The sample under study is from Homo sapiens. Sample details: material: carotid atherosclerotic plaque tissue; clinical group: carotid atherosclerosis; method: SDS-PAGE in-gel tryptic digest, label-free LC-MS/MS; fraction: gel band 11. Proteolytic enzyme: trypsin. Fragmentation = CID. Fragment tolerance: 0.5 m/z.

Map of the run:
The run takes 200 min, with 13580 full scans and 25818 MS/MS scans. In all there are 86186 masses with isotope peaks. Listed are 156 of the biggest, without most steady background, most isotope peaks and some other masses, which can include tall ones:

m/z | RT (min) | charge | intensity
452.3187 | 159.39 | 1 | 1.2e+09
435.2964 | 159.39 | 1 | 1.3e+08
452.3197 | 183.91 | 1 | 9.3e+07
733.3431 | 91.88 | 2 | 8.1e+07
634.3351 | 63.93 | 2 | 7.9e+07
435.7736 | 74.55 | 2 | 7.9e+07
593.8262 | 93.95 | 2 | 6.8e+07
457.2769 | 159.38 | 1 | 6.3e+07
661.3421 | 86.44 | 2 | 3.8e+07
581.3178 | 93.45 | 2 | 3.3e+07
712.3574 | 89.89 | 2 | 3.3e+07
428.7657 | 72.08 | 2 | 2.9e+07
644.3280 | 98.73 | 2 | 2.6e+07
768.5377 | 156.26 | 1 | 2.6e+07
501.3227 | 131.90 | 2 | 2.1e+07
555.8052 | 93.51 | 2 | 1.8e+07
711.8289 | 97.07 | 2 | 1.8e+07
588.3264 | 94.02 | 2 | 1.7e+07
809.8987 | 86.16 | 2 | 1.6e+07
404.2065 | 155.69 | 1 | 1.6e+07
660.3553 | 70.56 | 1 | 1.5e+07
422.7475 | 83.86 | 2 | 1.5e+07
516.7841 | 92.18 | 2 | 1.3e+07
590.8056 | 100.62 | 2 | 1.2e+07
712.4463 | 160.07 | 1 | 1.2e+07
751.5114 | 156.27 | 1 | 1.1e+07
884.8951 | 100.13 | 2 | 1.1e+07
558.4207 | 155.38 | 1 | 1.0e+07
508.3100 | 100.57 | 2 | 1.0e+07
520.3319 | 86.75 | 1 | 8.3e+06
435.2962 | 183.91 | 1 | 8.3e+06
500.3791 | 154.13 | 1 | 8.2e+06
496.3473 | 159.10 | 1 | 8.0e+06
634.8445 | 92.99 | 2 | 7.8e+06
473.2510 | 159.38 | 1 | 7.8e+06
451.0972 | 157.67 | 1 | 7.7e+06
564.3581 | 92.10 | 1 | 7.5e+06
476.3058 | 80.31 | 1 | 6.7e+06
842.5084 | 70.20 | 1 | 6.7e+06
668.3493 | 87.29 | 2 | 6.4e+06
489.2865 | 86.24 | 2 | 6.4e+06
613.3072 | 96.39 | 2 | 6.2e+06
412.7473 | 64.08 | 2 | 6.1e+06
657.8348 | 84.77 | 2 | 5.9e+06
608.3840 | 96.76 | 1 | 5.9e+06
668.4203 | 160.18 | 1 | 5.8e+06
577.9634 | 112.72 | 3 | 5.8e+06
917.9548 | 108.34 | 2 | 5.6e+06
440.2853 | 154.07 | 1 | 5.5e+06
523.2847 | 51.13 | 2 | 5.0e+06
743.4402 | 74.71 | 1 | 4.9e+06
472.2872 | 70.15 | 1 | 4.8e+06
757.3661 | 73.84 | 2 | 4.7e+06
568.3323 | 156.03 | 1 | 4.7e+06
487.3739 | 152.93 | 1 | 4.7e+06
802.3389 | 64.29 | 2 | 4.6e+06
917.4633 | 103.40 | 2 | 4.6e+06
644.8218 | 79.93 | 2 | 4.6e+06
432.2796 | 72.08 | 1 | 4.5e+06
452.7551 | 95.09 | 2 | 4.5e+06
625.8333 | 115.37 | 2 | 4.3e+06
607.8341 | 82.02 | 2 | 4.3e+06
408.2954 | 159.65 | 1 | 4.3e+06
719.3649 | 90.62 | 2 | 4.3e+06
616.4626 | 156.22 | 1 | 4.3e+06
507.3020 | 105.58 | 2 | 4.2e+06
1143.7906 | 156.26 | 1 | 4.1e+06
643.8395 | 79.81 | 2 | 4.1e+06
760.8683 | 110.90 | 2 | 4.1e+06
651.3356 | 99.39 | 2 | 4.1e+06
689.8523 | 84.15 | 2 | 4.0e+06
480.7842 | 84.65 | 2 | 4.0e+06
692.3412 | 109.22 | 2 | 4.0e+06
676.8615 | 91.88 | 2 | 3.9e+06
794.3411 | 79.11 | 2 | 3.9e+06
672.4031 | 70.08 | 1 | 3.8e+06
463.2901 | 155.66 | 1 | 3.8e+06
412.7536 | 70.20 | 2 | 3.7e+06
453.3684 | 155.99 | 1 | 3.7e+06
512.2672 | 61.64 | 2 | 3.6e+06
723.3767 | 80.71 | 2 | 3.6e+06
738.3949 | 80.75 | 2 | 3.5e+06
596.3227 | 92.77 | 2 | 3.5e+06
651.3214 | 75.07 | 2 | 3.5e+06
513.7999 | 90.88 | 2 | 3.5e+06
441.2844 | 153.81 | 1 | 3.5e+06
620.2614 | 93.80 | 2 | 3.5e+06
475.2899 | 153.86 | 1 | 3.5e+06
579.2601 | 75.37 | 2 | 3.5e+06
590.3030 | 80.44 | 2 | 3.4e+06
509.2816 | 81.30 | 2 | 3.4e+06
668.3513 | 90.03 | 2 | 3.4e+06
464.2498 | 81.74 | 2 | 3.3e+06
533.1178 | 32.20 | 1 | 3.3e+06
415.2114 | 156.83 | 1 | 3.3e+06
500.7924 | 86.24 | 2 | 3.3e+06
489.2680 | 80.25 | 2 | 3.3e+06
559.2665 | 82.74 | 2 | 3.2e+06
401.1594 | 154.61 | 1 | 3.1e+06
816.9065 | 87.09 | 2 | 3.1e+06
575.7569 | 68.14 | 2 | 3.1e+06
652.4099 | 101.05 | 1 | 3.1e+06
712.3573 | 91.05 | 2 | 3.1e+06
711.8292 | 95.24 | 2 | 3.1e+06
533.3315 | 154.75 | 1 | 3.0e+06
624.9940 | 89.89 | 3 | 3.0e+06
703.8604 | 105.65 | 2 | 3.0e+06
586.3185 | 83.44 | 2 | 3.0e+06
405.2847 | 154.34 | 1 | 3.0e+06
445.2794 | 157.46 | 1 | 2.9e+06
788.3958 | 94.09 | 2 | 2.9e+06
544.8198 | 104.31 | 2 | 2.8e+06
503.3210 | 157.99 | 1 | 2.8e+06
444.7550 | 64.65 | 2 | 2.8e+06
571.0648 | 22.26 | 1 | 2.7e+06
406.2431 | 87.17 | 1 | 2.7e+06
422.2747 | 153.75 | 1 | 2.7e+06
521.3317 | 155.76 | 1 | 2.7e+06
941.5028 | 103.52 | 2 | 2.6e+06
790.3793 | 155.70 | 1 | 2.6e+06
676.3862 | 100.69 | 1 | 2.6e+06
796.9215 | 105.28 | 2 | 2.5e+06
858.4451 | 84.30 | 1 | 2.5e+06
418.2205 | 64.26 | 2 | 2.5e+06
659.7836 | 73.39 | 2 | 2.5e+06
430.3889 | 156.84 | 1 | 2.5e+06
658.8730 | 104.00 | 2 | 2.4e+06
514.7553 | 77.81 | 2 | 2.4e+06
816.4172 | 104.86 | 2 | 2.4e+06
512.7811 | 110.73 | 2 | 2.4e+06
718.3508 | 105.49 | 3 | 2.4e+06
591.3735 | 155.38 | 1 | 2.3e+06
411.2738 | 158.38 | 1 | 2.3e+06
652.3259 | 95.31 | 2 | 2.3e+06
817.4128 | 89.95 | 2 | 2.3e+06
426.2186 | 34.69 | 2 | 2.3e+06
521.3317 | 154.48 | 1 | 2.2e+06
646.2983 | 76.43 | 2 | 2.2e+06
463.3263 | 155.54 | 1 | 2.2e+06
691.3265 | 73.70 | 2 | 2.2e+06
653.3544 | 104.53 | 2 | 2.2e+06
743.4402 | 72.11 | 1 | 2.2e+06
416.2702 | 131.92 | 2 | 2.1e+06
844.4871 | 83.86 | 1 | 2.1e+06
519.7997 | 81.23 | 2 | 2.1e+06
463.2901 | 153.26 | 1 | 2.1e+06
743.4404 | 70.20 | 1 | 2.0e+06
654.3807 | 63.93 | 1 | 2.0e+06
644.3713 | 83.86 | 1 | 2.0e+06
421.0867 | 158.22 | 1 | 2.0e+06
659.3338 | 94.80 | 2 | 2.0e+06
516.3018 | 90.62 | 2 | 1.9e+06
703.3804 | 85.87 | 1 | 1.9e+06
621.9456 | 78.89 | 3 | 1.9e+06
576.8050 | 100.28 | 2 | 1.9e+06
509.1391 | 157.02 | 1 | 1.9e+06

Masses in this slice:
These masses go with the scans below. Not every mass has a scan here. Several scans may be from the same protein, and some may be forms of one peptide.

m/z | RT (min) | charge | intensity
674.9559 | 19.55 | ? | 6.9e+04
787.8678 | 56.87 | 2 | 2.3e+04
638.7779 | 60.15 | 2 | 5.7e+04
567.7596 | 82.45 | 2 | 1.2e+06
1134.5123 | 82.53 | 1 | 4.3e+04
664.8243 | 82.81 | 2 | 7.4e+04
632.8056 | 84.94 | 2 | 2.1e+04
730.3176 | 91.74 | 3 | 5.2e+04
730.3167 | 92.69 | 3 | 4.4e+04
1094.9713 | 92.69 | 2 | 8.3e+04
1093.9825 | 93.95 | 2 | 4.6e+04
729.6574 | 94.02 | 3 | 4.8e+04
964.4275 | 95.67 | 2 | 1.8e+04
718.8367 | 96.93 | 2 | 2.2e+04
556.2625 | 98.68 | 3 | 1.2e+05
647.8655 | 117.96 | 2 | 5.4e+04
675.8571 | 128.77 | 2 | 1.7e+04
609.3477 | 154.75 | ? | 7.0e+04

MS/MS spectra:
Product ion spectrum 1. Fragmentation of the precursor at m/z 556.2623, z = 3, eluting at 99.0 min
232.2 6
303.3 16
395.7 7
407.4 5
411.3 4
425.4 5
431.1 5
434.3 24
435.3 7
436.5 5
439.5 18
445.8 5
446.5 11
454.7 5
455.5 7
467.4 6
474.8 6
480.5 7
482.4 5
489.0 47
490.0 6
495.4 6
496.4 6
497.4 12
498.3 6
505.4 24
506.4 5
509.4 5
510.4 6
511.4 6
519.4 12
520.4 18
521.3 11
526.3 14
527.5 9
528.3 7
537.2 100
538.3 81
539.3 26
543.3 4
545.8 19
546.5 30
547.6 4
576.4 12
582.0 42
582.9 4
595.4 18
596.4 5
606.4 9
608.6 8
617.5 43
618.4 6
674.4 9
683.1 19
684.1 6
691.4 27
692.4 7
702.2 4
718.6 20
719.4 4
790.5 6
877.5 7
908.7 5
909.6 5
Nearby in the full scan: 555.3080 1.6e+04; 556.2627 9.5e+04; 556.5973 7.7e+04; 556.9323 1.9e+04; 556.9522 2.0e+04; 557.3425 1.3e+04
Peak assignments:
  232.2 y2
  303.3 y3
  411.3 a3
  434.3 y4
  435.3 y4 M+1
  439.5 b8^2
  489.0 b9^2
  505.4 y5
  506.4 y5 M+1
  537.2 y11^2
  546.5 b10^2
  576.4 y6
  582.0 b11^2
  595.4 b5
  596.4 b5 M+1
  617.5 b12^2
  683.1 b13^2
  691.4 y7
  718.6 b14^2
  790.5 y8
  877.5 b8
Candidate: DWHGVPGQVDAAMAGR (99%)

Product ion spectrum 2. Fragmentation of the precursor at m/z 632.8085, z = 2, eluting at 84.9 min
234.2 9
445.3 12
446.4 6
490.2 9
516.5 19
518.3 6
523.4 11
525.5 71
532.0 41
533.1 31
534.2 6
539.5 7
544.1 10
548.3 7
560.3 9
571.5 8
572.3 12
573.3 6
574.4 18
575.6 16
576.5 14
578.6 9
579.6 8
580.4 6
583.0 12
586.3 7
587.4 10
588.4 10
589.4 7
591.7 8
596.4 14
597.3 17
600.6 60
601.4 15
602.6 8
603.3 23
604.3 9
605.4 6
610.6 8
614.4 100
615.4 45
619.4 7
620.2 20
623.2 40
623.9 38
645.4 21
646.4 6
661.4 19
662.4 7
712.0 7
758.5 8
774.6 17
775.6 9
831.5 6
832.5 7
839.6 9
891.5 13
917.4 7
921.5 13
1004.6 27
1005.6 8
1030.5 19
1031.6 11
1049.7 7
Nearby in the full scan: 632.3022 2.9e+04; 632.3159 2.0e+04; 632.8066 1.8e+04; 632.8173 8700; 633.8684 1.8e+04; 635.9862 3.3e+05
Peak assignments:
  234.2 y2
  490.2 b4
  525.5 y9^2
  586.3 b5-NH3
  603.3 b5
  604.3 b5 M+1
  623.2 parent-H2O^2
  661.4 y6
  662.4 y6 M+1
  774.6 y7
  775.6 y7 M+1
  917.4 b8
  921.5 y8
  1030.5 b9
  1031.6 b9 M+1
  1049.7 y9
Candidate: DVQM[Oxidation]LQDAISK isolated at M+1 (80%); or DVQ[Deamidated]M[Oxidation]LQDAISK (5%)

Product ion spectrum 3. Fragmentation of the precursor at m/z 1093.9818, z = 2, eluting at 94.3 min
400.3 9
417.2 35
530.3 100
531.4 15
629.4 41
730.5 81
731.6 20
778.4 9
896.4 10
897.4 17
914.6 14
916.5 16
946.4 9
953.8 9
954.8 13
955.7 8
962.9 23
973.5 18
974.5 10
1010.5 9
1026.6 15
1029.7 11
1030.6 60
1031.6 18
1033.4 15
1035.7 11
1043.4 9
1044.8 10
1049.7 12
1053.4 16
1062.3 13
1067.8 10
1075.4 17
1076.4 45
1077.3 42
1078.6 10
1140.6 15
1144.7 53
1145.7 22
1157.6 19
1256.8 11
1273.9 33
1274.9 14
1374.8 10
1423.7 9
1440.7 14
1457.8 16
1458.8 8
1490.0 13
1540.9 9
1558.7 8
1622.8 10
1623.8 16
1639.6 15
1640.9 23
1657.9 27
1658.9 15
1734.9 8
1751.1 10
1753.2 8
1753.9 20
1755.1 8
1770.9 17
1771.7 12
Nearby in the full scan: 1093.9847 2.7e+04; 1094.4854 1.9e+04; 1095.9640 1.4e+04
Peak assignments:
  400.3 y3-NH3
  417.2 y3
  530.3 y4
  531.4 y4 M+1
  629.4 y5
  730.5 y6
  731.6 y6 M+1
  896.4 b7-H2O
  897.4 b7-NH3
  914.6 b7
  916.5 y7
  973.5 y8
  974.5 y8 M+1
  1026.6 b8-NH3
  1030.6 y9
  1031.6 y9 M+1
  1043.4 b8
  1044.8 y17^2
  1140.6 b9-NH3
  1144.7 y10
  1145.7 y10 M+1
  1157.6 b9
  1256.8 y11-NH3
  1273.9 y11
  1274.9 y11 M+1
  1374.8 y12
  1440.7 b12-NH3
  1457.8 b12
  1458.8 b12 M+1
  1558.7 b13
  1657.9 b14
  1658.9 b14 M+1
  1753.9 b15-NH3
  1755.1 b15-NH3 M+1
  1770.9 b15
  1771.7 b15 M+1
Candidate: VYC[Propionamide]DM[Oxidation]NTENGGWTVIQNR (85%)

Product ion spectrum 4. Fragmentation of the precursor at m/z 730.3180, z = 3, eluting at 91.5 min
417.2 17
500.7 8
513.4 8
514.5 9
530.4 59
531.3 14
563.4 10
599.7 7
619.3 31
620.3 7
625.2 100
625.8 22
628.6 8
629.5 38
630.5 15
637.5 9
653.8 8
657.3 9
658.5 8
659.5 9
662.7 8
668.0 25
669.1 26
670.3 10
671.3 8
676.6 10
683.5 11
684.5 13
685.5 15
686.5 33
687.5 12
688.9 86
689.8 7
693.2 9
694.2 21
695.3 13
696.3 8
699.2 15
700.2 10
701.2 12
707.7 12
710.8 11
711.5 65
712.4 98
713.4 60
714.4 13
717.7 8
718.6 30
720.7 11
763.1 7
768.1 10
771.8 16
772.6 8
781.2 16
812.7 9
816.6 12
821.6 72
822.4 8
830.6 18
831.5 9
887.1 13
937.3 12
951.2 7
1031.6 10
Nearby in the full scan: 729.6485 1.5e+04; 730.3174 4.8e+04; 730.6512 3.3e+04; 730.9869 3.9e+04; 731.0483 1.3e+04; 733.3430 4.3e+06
Peak assignments:
  417.2 y3
  513.4 y4-NH3
  530.4 y4
  531.3 y4 M+1
  599.7 b10-H2O^2
  629.5 y5
  630.5 y5 M+1
  637.5 y11^2 or b11^2
  701.2 b5
  781.2 b13^2
  821.6 b14-H2O^2
  830.6 b14^2
  887.1 b15^2
  951.2 b16^2
Candidate: VYC[Carbamidomethyl]DM[Dioxidation]NTENGGWTVIQNR (20%); or VYC[Carbamidomethyl]DMNTENGGW[Dioxidation]TVIQNR (15%)
These differ only in where the modification sits.

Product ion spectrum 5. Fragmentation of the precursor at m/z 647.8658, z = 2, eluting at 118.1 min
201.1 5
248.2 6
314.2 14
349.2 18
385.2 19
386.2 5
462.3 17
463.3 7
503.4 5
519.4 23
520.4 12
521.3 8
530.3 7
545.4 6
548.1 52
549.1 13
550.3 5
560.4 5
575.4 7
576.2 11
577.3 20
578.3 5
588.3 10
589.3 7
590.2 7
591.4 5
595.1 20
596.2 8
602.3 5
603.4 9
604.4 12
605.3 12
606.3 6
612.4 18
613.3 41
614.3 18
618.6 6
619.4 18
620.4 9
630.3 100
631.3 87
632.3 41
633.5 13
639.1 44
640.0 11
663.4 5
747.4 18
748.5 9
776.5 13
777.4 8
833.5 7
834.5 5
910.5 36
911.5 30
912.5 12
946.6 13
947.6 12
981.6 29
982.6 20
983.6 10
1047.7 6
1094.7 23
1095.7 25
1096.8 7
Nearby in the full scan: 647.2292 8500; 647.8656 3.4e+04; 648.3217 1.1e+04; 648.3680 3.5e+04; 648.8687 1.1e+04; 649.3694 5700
Peak assignments:
  201.1 b2
  248.2 y2
  314.2 b3
  349.2 y3
  385.2 b4
  386.2 b4 M+1
  462.3 y4
  463.3 y4 M+1
  519.4 y5
  530.3 b5-H2O
  548.1 y10^2
  604.4 y11^2
  639.1 parent-H2O^2
  663.4 b6
  747.4 y7
  748.5 y7 M+1
  776.5 b7
  777.4 b7 M+1
  833.5 b8
  910.5 y8
  946.6 b9
  981.6 y9
  982.6 y9 M+1
  1047.7 b10
  1094.7 y10
Candidate: SLLAYDLGLTTK (99%)

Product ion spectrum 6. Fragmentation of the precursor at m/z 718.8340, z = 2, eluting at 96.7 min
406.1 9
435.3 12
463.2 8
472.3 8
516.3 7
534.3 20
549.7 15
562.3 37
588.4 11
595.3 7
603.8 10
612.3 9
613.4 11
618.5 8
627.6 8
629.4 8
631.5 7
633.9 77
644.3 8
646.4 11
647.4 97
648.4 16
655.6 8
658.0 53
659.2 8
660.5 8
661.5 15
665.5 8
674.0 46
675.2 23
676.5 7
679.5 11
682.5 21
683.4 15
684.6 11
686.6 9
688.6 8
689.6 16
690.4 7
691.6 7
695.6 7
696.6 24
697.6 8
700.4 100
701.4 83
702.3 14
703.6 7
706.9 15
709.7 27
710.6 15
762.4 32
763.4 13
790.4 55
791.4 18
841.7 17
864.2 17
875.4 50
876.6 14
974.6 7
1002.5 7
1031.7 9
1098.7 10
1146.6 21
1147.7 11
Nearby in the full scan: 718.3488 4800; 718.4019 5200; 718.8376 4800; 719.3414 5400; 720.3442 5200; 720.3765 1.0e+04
Peak assignments:
  406.1 b3
  435.3 y3
  463.2 b4
  516.3 y9^2
  534.3 a5
  562.3 b5
  629.4 y5-H2O
  647.4 y5
  648.4 y5 M+1
  762.4 y6
  763.4 y6 M+1
  790.4 b7
  791.4 b7 M+1
  875.4 y7
  876.6 y7 M+1
  974.6 y8
  1002.5 b9
  1031.7 y9
  1146.6 y10
  1147.7 y10 M+1
Candidate: FE[Methyl]DGVLDPDYPR (80%); or FED[Methyl]GVLDPDYPR (10%)
These differ only in where the modification sits.

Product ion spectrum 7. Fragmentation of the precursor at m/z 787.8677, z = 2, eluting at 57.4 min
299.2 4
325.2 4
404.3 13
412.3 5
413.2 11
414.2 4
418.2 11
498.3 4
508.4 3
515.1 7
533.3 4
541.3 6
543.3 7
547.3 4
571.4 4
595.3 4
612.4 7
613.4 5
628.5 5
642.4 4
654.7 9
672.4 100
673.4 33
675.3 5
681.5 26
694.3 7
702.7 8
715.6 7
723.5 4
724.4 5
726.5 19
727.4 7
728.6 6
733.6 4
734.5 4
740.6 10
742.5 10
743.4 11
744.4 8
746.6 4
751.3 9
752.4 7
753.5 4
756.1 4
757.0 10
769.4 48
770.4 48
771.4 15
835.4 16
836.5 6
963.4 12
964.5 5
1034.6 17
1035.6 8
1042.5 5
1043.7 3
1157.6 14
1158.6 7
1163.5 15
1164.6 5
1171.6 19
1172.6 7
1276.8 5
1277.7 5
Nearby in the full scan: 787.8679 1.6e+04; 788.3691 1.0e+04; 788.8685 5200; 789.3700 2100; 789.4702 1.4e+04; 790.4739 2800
Peak assignments:
  299.2 b3
  404.3 y3
  412.3 b4
  418.2 y6^2
  541.3 b5
  547.3 y4
  595.3 b6-NH3
  612.4 b6
  675.3 y5
  702.7 y11^2
  723.5 b7-NH3
  740.6 b7
  835.4 y6
  836.5 y6 M+1
  963.4 y7
  964.5 y7 M+1
  1034.6 y8
  1035.6 y8 M+1
  1163.5 y9
  1164.6 y9 M+1
  1171.6 b10
  1172.6 b10 M+1
  1276.8 y10
  1277.7 y10 M+1
Candidate: VAQLEAQC[Carbamidomethyl]QE[Methyl]PC[Carbamidomethyl]K (65%)

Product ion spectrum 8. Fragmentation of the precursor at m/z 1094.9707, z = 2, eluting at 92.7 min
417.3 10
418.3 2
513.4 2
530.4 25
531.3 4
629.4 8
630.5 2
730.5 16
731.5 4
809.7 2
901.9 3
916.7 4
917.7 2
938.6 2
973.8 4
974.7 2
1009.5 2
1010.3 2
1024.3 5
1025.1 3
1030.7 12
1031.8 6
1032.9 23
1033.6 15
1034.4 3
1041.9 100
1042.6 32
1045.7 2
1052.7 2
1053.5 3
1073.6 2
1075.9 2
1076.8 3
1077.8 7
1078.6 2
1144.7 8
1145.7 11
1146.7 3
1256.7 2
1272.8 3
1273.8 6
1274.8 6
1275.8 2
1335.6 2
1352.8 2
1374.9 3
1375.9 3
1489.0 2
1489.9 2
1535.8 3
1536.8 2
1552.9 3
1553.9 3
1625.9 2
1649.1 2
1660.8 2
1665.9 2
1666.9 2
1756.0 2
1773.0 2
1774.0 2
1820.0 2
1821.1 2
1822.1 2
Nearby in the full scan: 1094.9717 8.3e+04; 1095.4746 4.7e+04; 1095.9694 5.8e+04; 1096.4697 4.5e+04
Against scan 3, the neutral mass is about 1.98 Da heavier. Recurring here: scan 3's y5, y6, y7, y8, y9, y10, y11 and y12.
Peak assignments:
  417.3 y3
  418.3 y3 M+1
  530.4 y4
  531.3 y4 M+1
  629.4 y5
  630.5 y5 M+1
  730.5 y6
  731.5 y6 M+1
  916.7 y7
  917.7 y7 M+1
  973.8 y8
  974.7 y8 M+1
  1030.7 y9
  1031.8 y9 M+1
  1144.7 y10
  1273.8 y11
  1374.9 y12
  1375.9 y12 M+1
  1489.0 y13
  1489.9 y13 M+1
Candidate: VYC[Carbamidomethyl]DM[Dioxidation]NTENGGWTVIQNR (85%)

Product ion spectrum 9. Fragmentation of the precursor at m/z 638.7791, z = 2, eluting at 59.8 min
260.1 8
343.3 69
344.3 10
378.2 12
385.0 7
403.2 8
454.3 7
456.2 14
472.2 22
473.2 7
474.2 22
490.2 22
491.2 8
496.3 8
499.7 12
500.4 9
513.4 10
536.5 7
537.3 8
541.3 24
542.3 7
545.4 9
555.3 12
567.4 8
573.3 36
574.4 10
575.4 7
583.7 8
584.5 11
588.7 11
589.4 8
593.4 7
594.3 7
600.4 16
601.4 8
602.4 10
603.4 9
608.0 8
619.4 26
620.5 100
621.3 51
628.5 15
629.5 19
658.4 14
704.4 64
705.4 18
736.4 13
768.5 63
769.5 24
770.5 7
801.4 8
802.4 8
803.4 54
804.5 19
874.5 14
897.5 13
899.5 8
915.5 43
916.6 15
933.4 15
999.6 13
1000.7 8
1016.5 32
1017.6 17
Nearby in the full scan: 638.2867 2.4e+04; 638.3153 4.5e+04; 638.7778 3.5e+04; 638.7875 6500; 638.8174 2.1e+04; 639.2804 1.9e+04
Peak assignments: -
Candidate: none found

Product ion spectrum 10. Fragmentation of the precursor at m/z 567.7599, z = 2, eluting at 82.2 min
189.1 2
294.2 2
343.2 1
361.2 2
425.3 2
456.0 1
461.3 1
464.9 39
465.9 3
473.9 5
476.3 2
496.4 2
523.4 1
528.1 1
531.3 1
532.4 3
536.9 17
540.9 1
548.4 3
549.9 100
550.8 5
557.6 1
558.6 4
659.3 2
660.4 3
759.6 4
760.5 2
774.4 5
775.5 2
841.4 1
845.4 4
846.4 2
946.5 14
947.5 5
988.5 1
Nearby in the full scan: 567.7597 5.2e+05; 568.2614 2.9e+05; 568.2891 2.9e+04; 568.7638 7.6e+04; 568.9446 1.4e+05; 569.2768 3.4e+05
Peak assignments:
  189.1 b2
  361.2 b4
  425.3 y3
  464.9 y8-H2O^2
  473.9 y8^2
  476.3 b5
  496.4 y4
  659.3 y5
  774.4 y6
  775.5 y6 M+1
  845.4 y7
  846.4 y7 M+1
  946.5 y8
  947.5 y8 M+1
Candidate: TSTADYAMFK (99%)

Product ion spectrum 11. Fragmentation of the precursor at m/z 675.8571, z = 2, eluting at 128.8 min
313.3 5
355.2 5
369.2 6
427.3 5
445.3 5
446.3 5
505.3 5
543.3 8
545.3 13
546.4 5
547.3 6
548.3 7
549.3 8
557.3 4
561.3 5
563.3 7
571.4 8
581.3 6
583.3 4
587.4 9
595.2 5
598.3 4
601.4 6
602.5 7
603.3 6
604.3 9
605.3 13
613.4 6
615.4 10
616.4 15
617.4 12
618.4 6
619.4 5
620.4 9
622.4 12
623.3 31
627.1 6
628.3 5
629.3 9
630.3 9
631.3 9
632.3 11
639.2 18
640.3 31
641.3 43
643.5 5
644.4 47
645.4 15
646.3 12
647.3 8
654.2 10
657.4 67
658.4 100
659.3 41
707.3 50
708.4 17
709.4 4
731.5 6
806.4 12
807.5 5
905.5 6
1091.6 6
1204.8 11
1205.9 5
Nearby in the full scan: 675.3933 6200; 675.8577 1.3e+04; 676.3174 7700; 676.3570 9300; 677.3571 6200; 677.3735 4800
Peak assignments:
  446.3 b4
  545.3 b5
  563.3 y5
  616.4 a6
  620.4 y6
  644.4 b6
  645.4 b6 M+1
  707.3 y7
  708.4 y7 M+1
  731.5 b7
  806.4 y8
  807.5 y8 M+1
  905.5 y9
  1091.6 b11
Candidate: GLFQVVSGGM[Oxidation]VLQ (99%)

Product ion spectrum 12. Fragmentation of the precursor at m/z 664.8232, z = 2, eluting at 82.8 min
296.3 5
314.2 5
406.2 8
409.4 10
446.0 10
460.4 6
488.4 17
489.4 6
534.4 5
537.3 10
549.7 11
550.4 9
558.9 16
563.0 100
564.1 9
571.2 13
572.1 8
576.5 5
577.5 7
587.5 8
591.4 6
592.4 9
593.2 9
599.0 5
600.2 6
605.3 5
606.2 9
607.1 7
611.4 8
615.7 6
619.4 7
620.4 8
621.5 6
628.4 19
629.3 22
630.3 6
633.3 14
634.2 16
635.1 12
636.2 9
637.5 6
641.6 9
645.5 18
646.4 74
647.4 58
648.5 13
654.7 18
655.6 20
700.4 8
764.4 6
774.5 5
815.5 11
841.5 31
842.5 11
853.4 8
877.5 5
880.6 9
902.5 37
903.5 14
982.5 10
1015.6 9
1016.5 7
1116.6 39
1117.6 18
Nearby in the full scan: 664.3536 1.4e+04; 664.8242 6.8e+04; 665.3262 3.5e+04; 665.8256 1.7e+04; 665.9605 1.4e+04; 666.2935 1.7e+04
Peak assignments:
  296.3 b3-H2O
  314.2 b3
  409.4 b4-H2O
  537.3 y4
  558.9 y9^2
  611.4 b6-H2O
  629.3 b6
  630.3 b6 M+1
  700.4 y5
  774.5 b7-H2O
  815.5 y6
  902.5 y7
  903.5 y7 M+1
  1015.6 y8
  1016.5 y8 M+1
  1116.6 y9
  1117.6 y9 M+1
Candidate: VITISDYSEC[Propionamide]K (70%)

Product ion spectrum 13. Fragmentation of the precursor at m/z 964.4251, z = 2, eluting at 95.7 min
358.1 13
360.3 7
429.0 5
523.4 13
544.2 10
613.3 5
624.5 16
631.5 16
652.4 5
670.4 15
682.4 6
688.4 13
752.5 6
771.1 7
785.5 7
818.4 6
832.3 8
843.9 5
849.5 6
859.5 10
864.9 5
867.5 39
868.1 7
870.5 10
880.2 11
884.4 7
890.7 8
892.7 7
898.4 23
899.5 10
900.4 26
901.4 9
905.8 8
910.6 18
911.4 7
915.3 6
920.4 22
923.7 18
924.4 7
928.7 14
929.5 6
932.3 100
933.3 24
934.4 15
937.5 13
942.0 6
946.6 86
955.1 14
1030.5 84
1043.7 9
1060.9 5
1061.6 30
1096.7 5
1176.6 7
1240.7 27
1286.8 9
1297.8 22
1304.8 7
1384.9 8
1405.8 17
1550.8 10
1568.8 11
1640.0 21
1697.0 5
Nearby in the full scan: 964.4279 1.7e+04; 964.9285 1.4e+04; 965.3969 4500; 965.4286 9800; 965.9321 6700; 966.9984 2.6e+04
Peak assignments:
  358.1 b3
  360.3 y4
  523.4 y5
  544.2 b5
  613.3 b6-H2O
  624.5 y6
  631.5 b6
  670.4 b7-H2O
  688.4 b7
  752.5 y7
  785.5 b8
  849.5 y8-H2O
  859.5 y16^2
  867.5 y8
  870.5 a9
  898.4 b9
  899.5 b9 M+1
  1030.5 y9
  1043.7 b10-H2O
  1061.6 b10
  1176.6 b11
  1240.7 y11
  1286.8 b12-H2O
  1297.8 y12
  1304.8 b12
  1384.9 y13
  1405.8 b13
  1550.8 b14-H2O
  1568.8 b14
  1640.0 b15
  1697.0 b16
Candidate: [Gln->pyro-Glu]-QVM[Oxidation]ADSGPIYDQTYAGGR (99%)

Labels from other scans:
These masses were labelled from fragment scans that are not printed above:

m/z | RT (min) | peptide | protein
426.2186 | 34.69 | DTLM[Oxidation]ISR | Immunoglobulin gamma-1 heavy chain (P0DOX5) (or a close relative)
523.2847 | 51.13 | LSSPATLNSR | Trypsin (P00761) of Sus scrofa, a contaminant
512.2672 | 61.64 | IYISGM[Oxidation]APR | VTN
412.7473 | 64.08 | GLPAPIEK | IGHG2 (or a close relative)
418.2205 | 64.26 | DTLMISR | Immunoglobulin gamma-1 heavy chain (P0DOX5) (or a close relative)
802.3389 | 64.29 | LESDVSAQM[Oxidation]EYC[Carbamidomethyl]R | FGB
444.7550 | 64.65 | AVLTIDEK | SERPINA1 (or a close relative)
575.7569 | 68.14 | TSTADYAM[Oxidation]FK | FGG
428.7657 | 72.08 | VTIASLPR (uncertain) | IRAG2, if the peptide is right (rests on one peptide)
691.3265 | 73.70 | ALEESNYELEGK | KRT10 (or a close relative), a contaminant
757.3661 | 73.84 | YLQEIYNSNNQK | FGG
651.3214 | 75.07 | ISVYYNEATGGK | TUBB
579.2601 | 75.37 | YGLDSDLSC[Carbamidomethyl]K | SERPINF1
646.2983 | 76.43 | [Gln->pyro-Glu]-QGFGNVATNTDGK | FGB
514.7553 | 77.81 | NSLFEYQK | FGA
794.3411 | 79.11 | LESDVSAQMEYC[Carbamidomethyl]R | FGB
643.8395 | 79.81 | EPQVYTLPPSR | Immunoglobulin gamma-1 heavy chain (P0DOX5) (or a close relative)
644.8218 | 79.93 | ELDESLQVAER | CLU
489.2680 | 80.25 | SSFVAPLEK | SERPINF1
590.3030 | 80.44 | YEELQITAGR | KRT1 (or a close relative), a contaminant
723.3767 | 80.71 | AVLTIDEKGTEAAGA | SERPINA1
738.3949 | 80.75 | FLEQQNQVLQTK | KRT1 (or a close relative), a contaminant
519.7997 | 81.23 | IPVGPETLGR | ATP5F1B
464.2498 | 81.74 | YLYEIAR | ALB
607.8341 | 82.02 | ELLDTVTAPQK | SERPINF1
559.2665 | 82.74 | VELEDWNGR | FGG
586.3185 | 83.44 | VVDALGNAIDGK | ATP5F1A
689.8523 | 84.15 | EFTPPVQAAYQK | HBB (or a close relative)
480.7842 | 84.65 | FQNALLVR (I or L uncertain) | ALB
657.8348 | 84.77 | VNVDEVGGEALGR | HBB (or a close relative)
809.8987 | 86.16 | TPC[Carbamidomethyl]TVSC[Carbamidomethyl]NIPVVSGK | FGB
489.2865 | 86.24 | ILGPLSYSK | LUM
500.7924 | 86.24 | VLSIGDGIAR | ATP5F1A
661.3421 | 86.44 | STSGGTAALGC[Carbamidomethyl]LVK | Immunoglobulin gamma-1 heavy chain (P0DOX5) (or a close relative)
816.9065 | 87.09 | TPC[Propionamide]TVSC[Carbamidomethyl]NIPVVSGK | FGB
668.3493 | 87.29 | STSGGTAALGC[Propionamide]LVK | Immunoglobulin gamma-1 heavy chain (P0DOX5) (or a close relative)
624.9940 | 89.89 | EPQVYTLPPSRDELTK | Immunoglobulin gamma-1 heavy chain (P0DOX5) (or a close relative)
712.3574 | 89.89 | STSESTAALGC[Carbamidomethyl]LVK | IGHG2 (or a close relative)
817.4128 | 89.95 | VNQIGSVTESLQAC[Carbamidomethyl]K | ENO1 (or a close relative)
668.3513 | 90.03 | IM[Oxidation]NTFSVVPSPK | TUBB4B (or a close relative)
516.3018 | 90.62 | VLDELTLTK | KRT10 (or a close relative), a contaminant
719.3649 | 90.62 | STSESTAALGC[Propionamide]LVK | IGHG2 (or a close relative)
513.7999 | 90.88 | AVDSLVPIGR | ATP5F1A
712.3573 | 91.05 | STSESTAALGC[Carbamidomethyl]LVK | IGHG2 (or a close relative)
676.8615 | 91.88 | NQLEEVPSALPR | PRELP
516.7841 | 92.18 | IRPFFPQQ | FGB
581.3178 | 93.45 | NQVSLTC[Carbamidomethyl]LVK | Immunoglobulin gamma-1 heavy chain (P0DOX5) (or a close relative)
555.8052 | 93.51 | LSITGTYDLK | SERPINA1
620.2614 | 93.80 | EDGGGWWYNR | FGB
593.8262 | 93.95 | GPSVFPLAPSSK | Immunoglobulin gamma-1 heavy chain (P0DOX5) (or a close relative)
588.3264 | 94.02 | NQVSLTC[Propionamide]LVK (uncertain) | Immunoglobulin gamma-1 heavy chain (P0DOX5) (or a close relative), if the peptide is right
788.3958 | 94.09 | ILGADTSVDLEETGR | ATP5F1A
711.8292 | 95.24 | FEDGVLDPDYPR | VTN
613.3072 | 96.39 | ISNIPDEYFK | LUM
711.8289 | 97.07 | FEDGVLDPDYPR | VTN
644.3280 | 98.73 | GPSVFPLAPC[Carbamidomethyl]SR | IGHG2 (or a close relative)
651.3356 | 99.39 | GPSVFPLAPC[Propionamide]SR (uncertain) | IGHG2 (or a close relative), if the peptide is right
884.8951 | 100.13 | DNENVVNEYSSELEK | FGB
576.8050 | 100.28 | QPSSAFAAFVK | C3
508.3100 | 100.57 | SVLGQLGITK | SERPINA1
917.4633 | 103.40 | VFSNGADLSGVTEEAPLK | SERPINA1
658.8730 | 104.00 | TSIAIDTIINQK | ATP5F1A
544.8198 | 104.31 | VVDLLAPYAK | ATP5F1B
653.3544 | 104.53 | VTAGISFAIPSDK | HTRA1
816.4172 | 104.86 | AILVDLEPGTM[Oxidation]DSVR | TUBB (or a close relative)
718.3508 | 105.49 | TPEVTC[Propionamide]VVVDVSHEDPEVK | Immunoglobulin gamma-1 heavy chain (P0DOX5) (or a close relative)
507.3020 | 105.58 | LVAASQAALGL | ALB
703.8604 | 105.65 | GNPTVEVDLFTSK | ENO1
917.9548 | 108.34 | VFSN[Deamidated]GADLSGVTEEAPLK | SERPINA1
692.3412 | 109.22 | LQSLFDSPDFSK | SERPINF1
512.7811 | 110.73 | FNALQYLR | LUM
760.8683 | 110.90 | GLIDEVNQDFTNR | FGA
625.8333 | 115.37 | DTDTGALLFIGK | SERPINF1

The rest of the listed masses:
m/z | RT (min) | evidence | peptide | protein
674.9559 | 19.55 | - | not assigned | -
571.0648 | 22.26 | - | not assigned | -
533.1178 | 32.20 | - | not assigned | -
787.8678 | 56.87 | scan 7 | VAQLEAQC[Carbamidomethyl]QE[Methyl]PC[Carbamidomethyl]K (uncertain) | FGG, if the peptide is right
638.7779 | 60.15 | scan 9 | not assigned | -
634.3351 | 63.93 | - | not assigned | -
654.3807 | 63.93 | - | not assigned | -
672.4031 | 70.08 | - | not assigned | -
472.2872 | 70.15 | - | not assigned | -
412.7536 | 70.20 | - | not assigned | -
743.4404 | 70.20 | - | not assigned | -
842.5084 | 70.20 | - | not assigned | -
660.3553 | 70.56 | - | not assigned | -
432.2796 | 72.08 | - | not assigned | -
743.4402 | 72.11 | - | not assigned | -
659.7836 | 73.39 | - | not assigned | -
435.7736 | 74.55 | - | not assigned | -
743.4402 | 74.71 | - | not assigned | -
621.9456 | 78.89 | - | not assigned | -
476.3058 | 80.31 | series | likely a PEG-type polymer or detergent, one of a series 44.026 Da apart in neutral mass | -
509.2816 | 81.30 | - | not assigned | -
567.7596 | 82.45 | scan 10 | TSTADYAMFK | FGG
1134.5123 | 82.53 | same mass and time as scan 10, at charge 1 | TSTADYAMFK | FGG
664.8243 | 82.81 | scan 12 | VITISDYSEC[Propionamide]K (uncertain) | MNDA, if the peptide is right
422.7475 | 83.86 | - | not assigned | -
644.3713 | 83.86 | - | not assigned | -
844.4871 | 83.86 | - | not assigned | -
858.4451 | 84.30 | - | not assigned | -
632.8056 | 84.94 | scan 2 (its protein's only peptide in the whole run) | DVQM[Oxidation]LQDAISK isolated at M+1 (modification uncertain) | CDC37 (rests on one peptide)
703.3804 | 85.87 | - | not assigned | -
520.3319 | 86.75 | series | likely a PEG-type polymer or detergent, one of a series 44.026 Da apart in neutral mass | -
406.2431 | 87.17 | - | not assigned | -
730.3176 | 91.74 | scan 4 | VYC[Carbamidomethyl]DM[Dioxidation]NTENGGWTVIQNR (only a guess) | FGB, if the peptide is right
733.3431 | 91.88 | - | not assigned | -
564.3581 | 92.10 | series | likely a PEG-type polymer or detergent, one of a series 44.026 Da apart in neutral mass | -
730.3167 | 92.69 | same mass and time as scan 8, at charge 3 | VYC[Carbamidomethyl]DM[Dioxidation]NTENGGWTVIQNR | FGB
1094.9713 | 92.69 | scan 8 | VYC[Carbamidomethyl]DM[Dioxidation]NTENGGWTVIQNR | FGB
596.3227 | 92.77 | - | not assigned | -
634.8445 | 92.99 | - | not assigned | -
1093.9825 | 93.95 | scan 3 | VYC[Propionamide]DM[Oxidation]NTENGGWTVIQNR | FGB
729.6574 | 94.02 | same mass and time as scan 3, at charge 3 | VYC[Propionamide]DM[Oxidation]NTENGGWTVIQNR | FGB
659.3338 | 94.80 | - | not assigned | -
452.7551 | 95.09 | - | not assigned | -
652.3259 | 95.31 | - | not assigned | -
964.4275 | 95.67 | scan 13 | [Gln->pyro-Glu]-QVM[Oxidation]ADSGPIYDQTYAGGR | THBS2
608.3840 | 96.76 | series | likely a PEG-type polymer or detergent, one of a series 44.026 Da apart in neutral mass | -
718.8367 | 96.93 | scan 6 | FE[Methyl]DGVLDPDYPR (site uncertain) | VTN
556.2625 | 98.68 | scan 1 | DWHGVPGQVDAAMAGR | VTN
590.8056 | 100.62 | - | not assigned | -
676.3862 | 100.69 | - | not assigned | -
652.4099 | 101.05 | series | likely a PEG-type polymer or detergent, one of a series 44.026 Da apart in neutral mass | -
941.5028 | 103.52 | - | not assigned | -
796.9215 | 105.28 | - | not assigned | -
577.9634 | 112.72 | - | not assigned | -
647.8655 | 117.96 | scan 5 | SLLAYDLGLTTK | MNDA
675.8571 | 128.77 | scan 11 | GLFQVVSGGM[Oxidation]VLQ | C1QA
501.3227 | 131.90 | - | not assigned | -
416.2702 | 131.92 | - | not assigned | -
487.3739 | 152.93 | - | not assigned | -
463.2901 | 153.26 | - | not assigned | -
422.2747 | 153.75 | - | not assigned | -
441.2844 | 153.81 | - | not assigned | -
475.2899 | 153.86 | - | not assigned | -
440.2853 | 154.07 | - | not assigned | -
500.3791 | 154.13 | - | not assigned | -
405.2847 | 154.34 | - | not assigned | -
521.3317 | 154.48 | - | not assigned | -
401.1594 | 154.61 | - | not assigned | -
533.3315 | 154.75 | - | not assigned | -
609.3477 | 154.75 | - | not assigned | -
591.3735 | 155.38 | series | likely a PEG-type polymer or detergent, one of a series 44.026 Da apart in neutral mass | -
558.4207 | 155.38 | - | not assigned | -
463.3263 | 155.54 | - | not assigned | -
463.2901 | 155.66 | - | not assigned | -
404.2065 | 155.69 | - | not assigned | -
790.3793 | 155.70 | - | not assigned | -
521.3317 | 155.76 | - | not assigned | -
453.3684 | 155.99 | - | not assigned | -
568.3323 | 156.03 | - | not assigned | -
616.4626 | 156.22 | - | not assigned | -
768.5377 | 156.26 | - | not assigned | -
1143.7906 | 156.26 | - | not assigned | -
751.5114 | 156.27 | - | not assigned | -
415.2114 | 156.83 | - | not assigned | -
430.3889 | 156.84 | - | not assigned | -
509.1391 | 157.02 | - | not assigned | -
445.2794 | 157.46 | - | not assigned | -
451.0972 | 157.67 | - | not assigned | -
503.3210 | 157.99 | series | likely a PEG-type polymer or detergent, one of a series 44.026 Da apart in neutral mass | -
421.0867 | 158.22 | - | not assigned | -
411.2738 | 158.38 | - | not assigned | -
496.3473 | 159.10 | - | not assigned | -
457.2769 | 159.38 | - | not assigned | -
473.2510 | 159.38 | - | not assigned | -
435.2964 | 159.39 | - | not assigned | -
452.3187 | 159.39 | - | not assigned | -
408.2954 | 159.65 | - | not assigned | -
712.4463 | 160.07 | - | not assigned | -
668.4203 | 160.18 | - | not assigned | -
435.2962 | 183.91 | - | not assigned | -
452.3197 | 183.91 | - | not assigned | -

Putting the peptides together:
- Scans 1 and 6: 2 peptides of Vitronectin (VTN, P04004). These scans cover residues 230-241 and 338-353 of its 478 residues.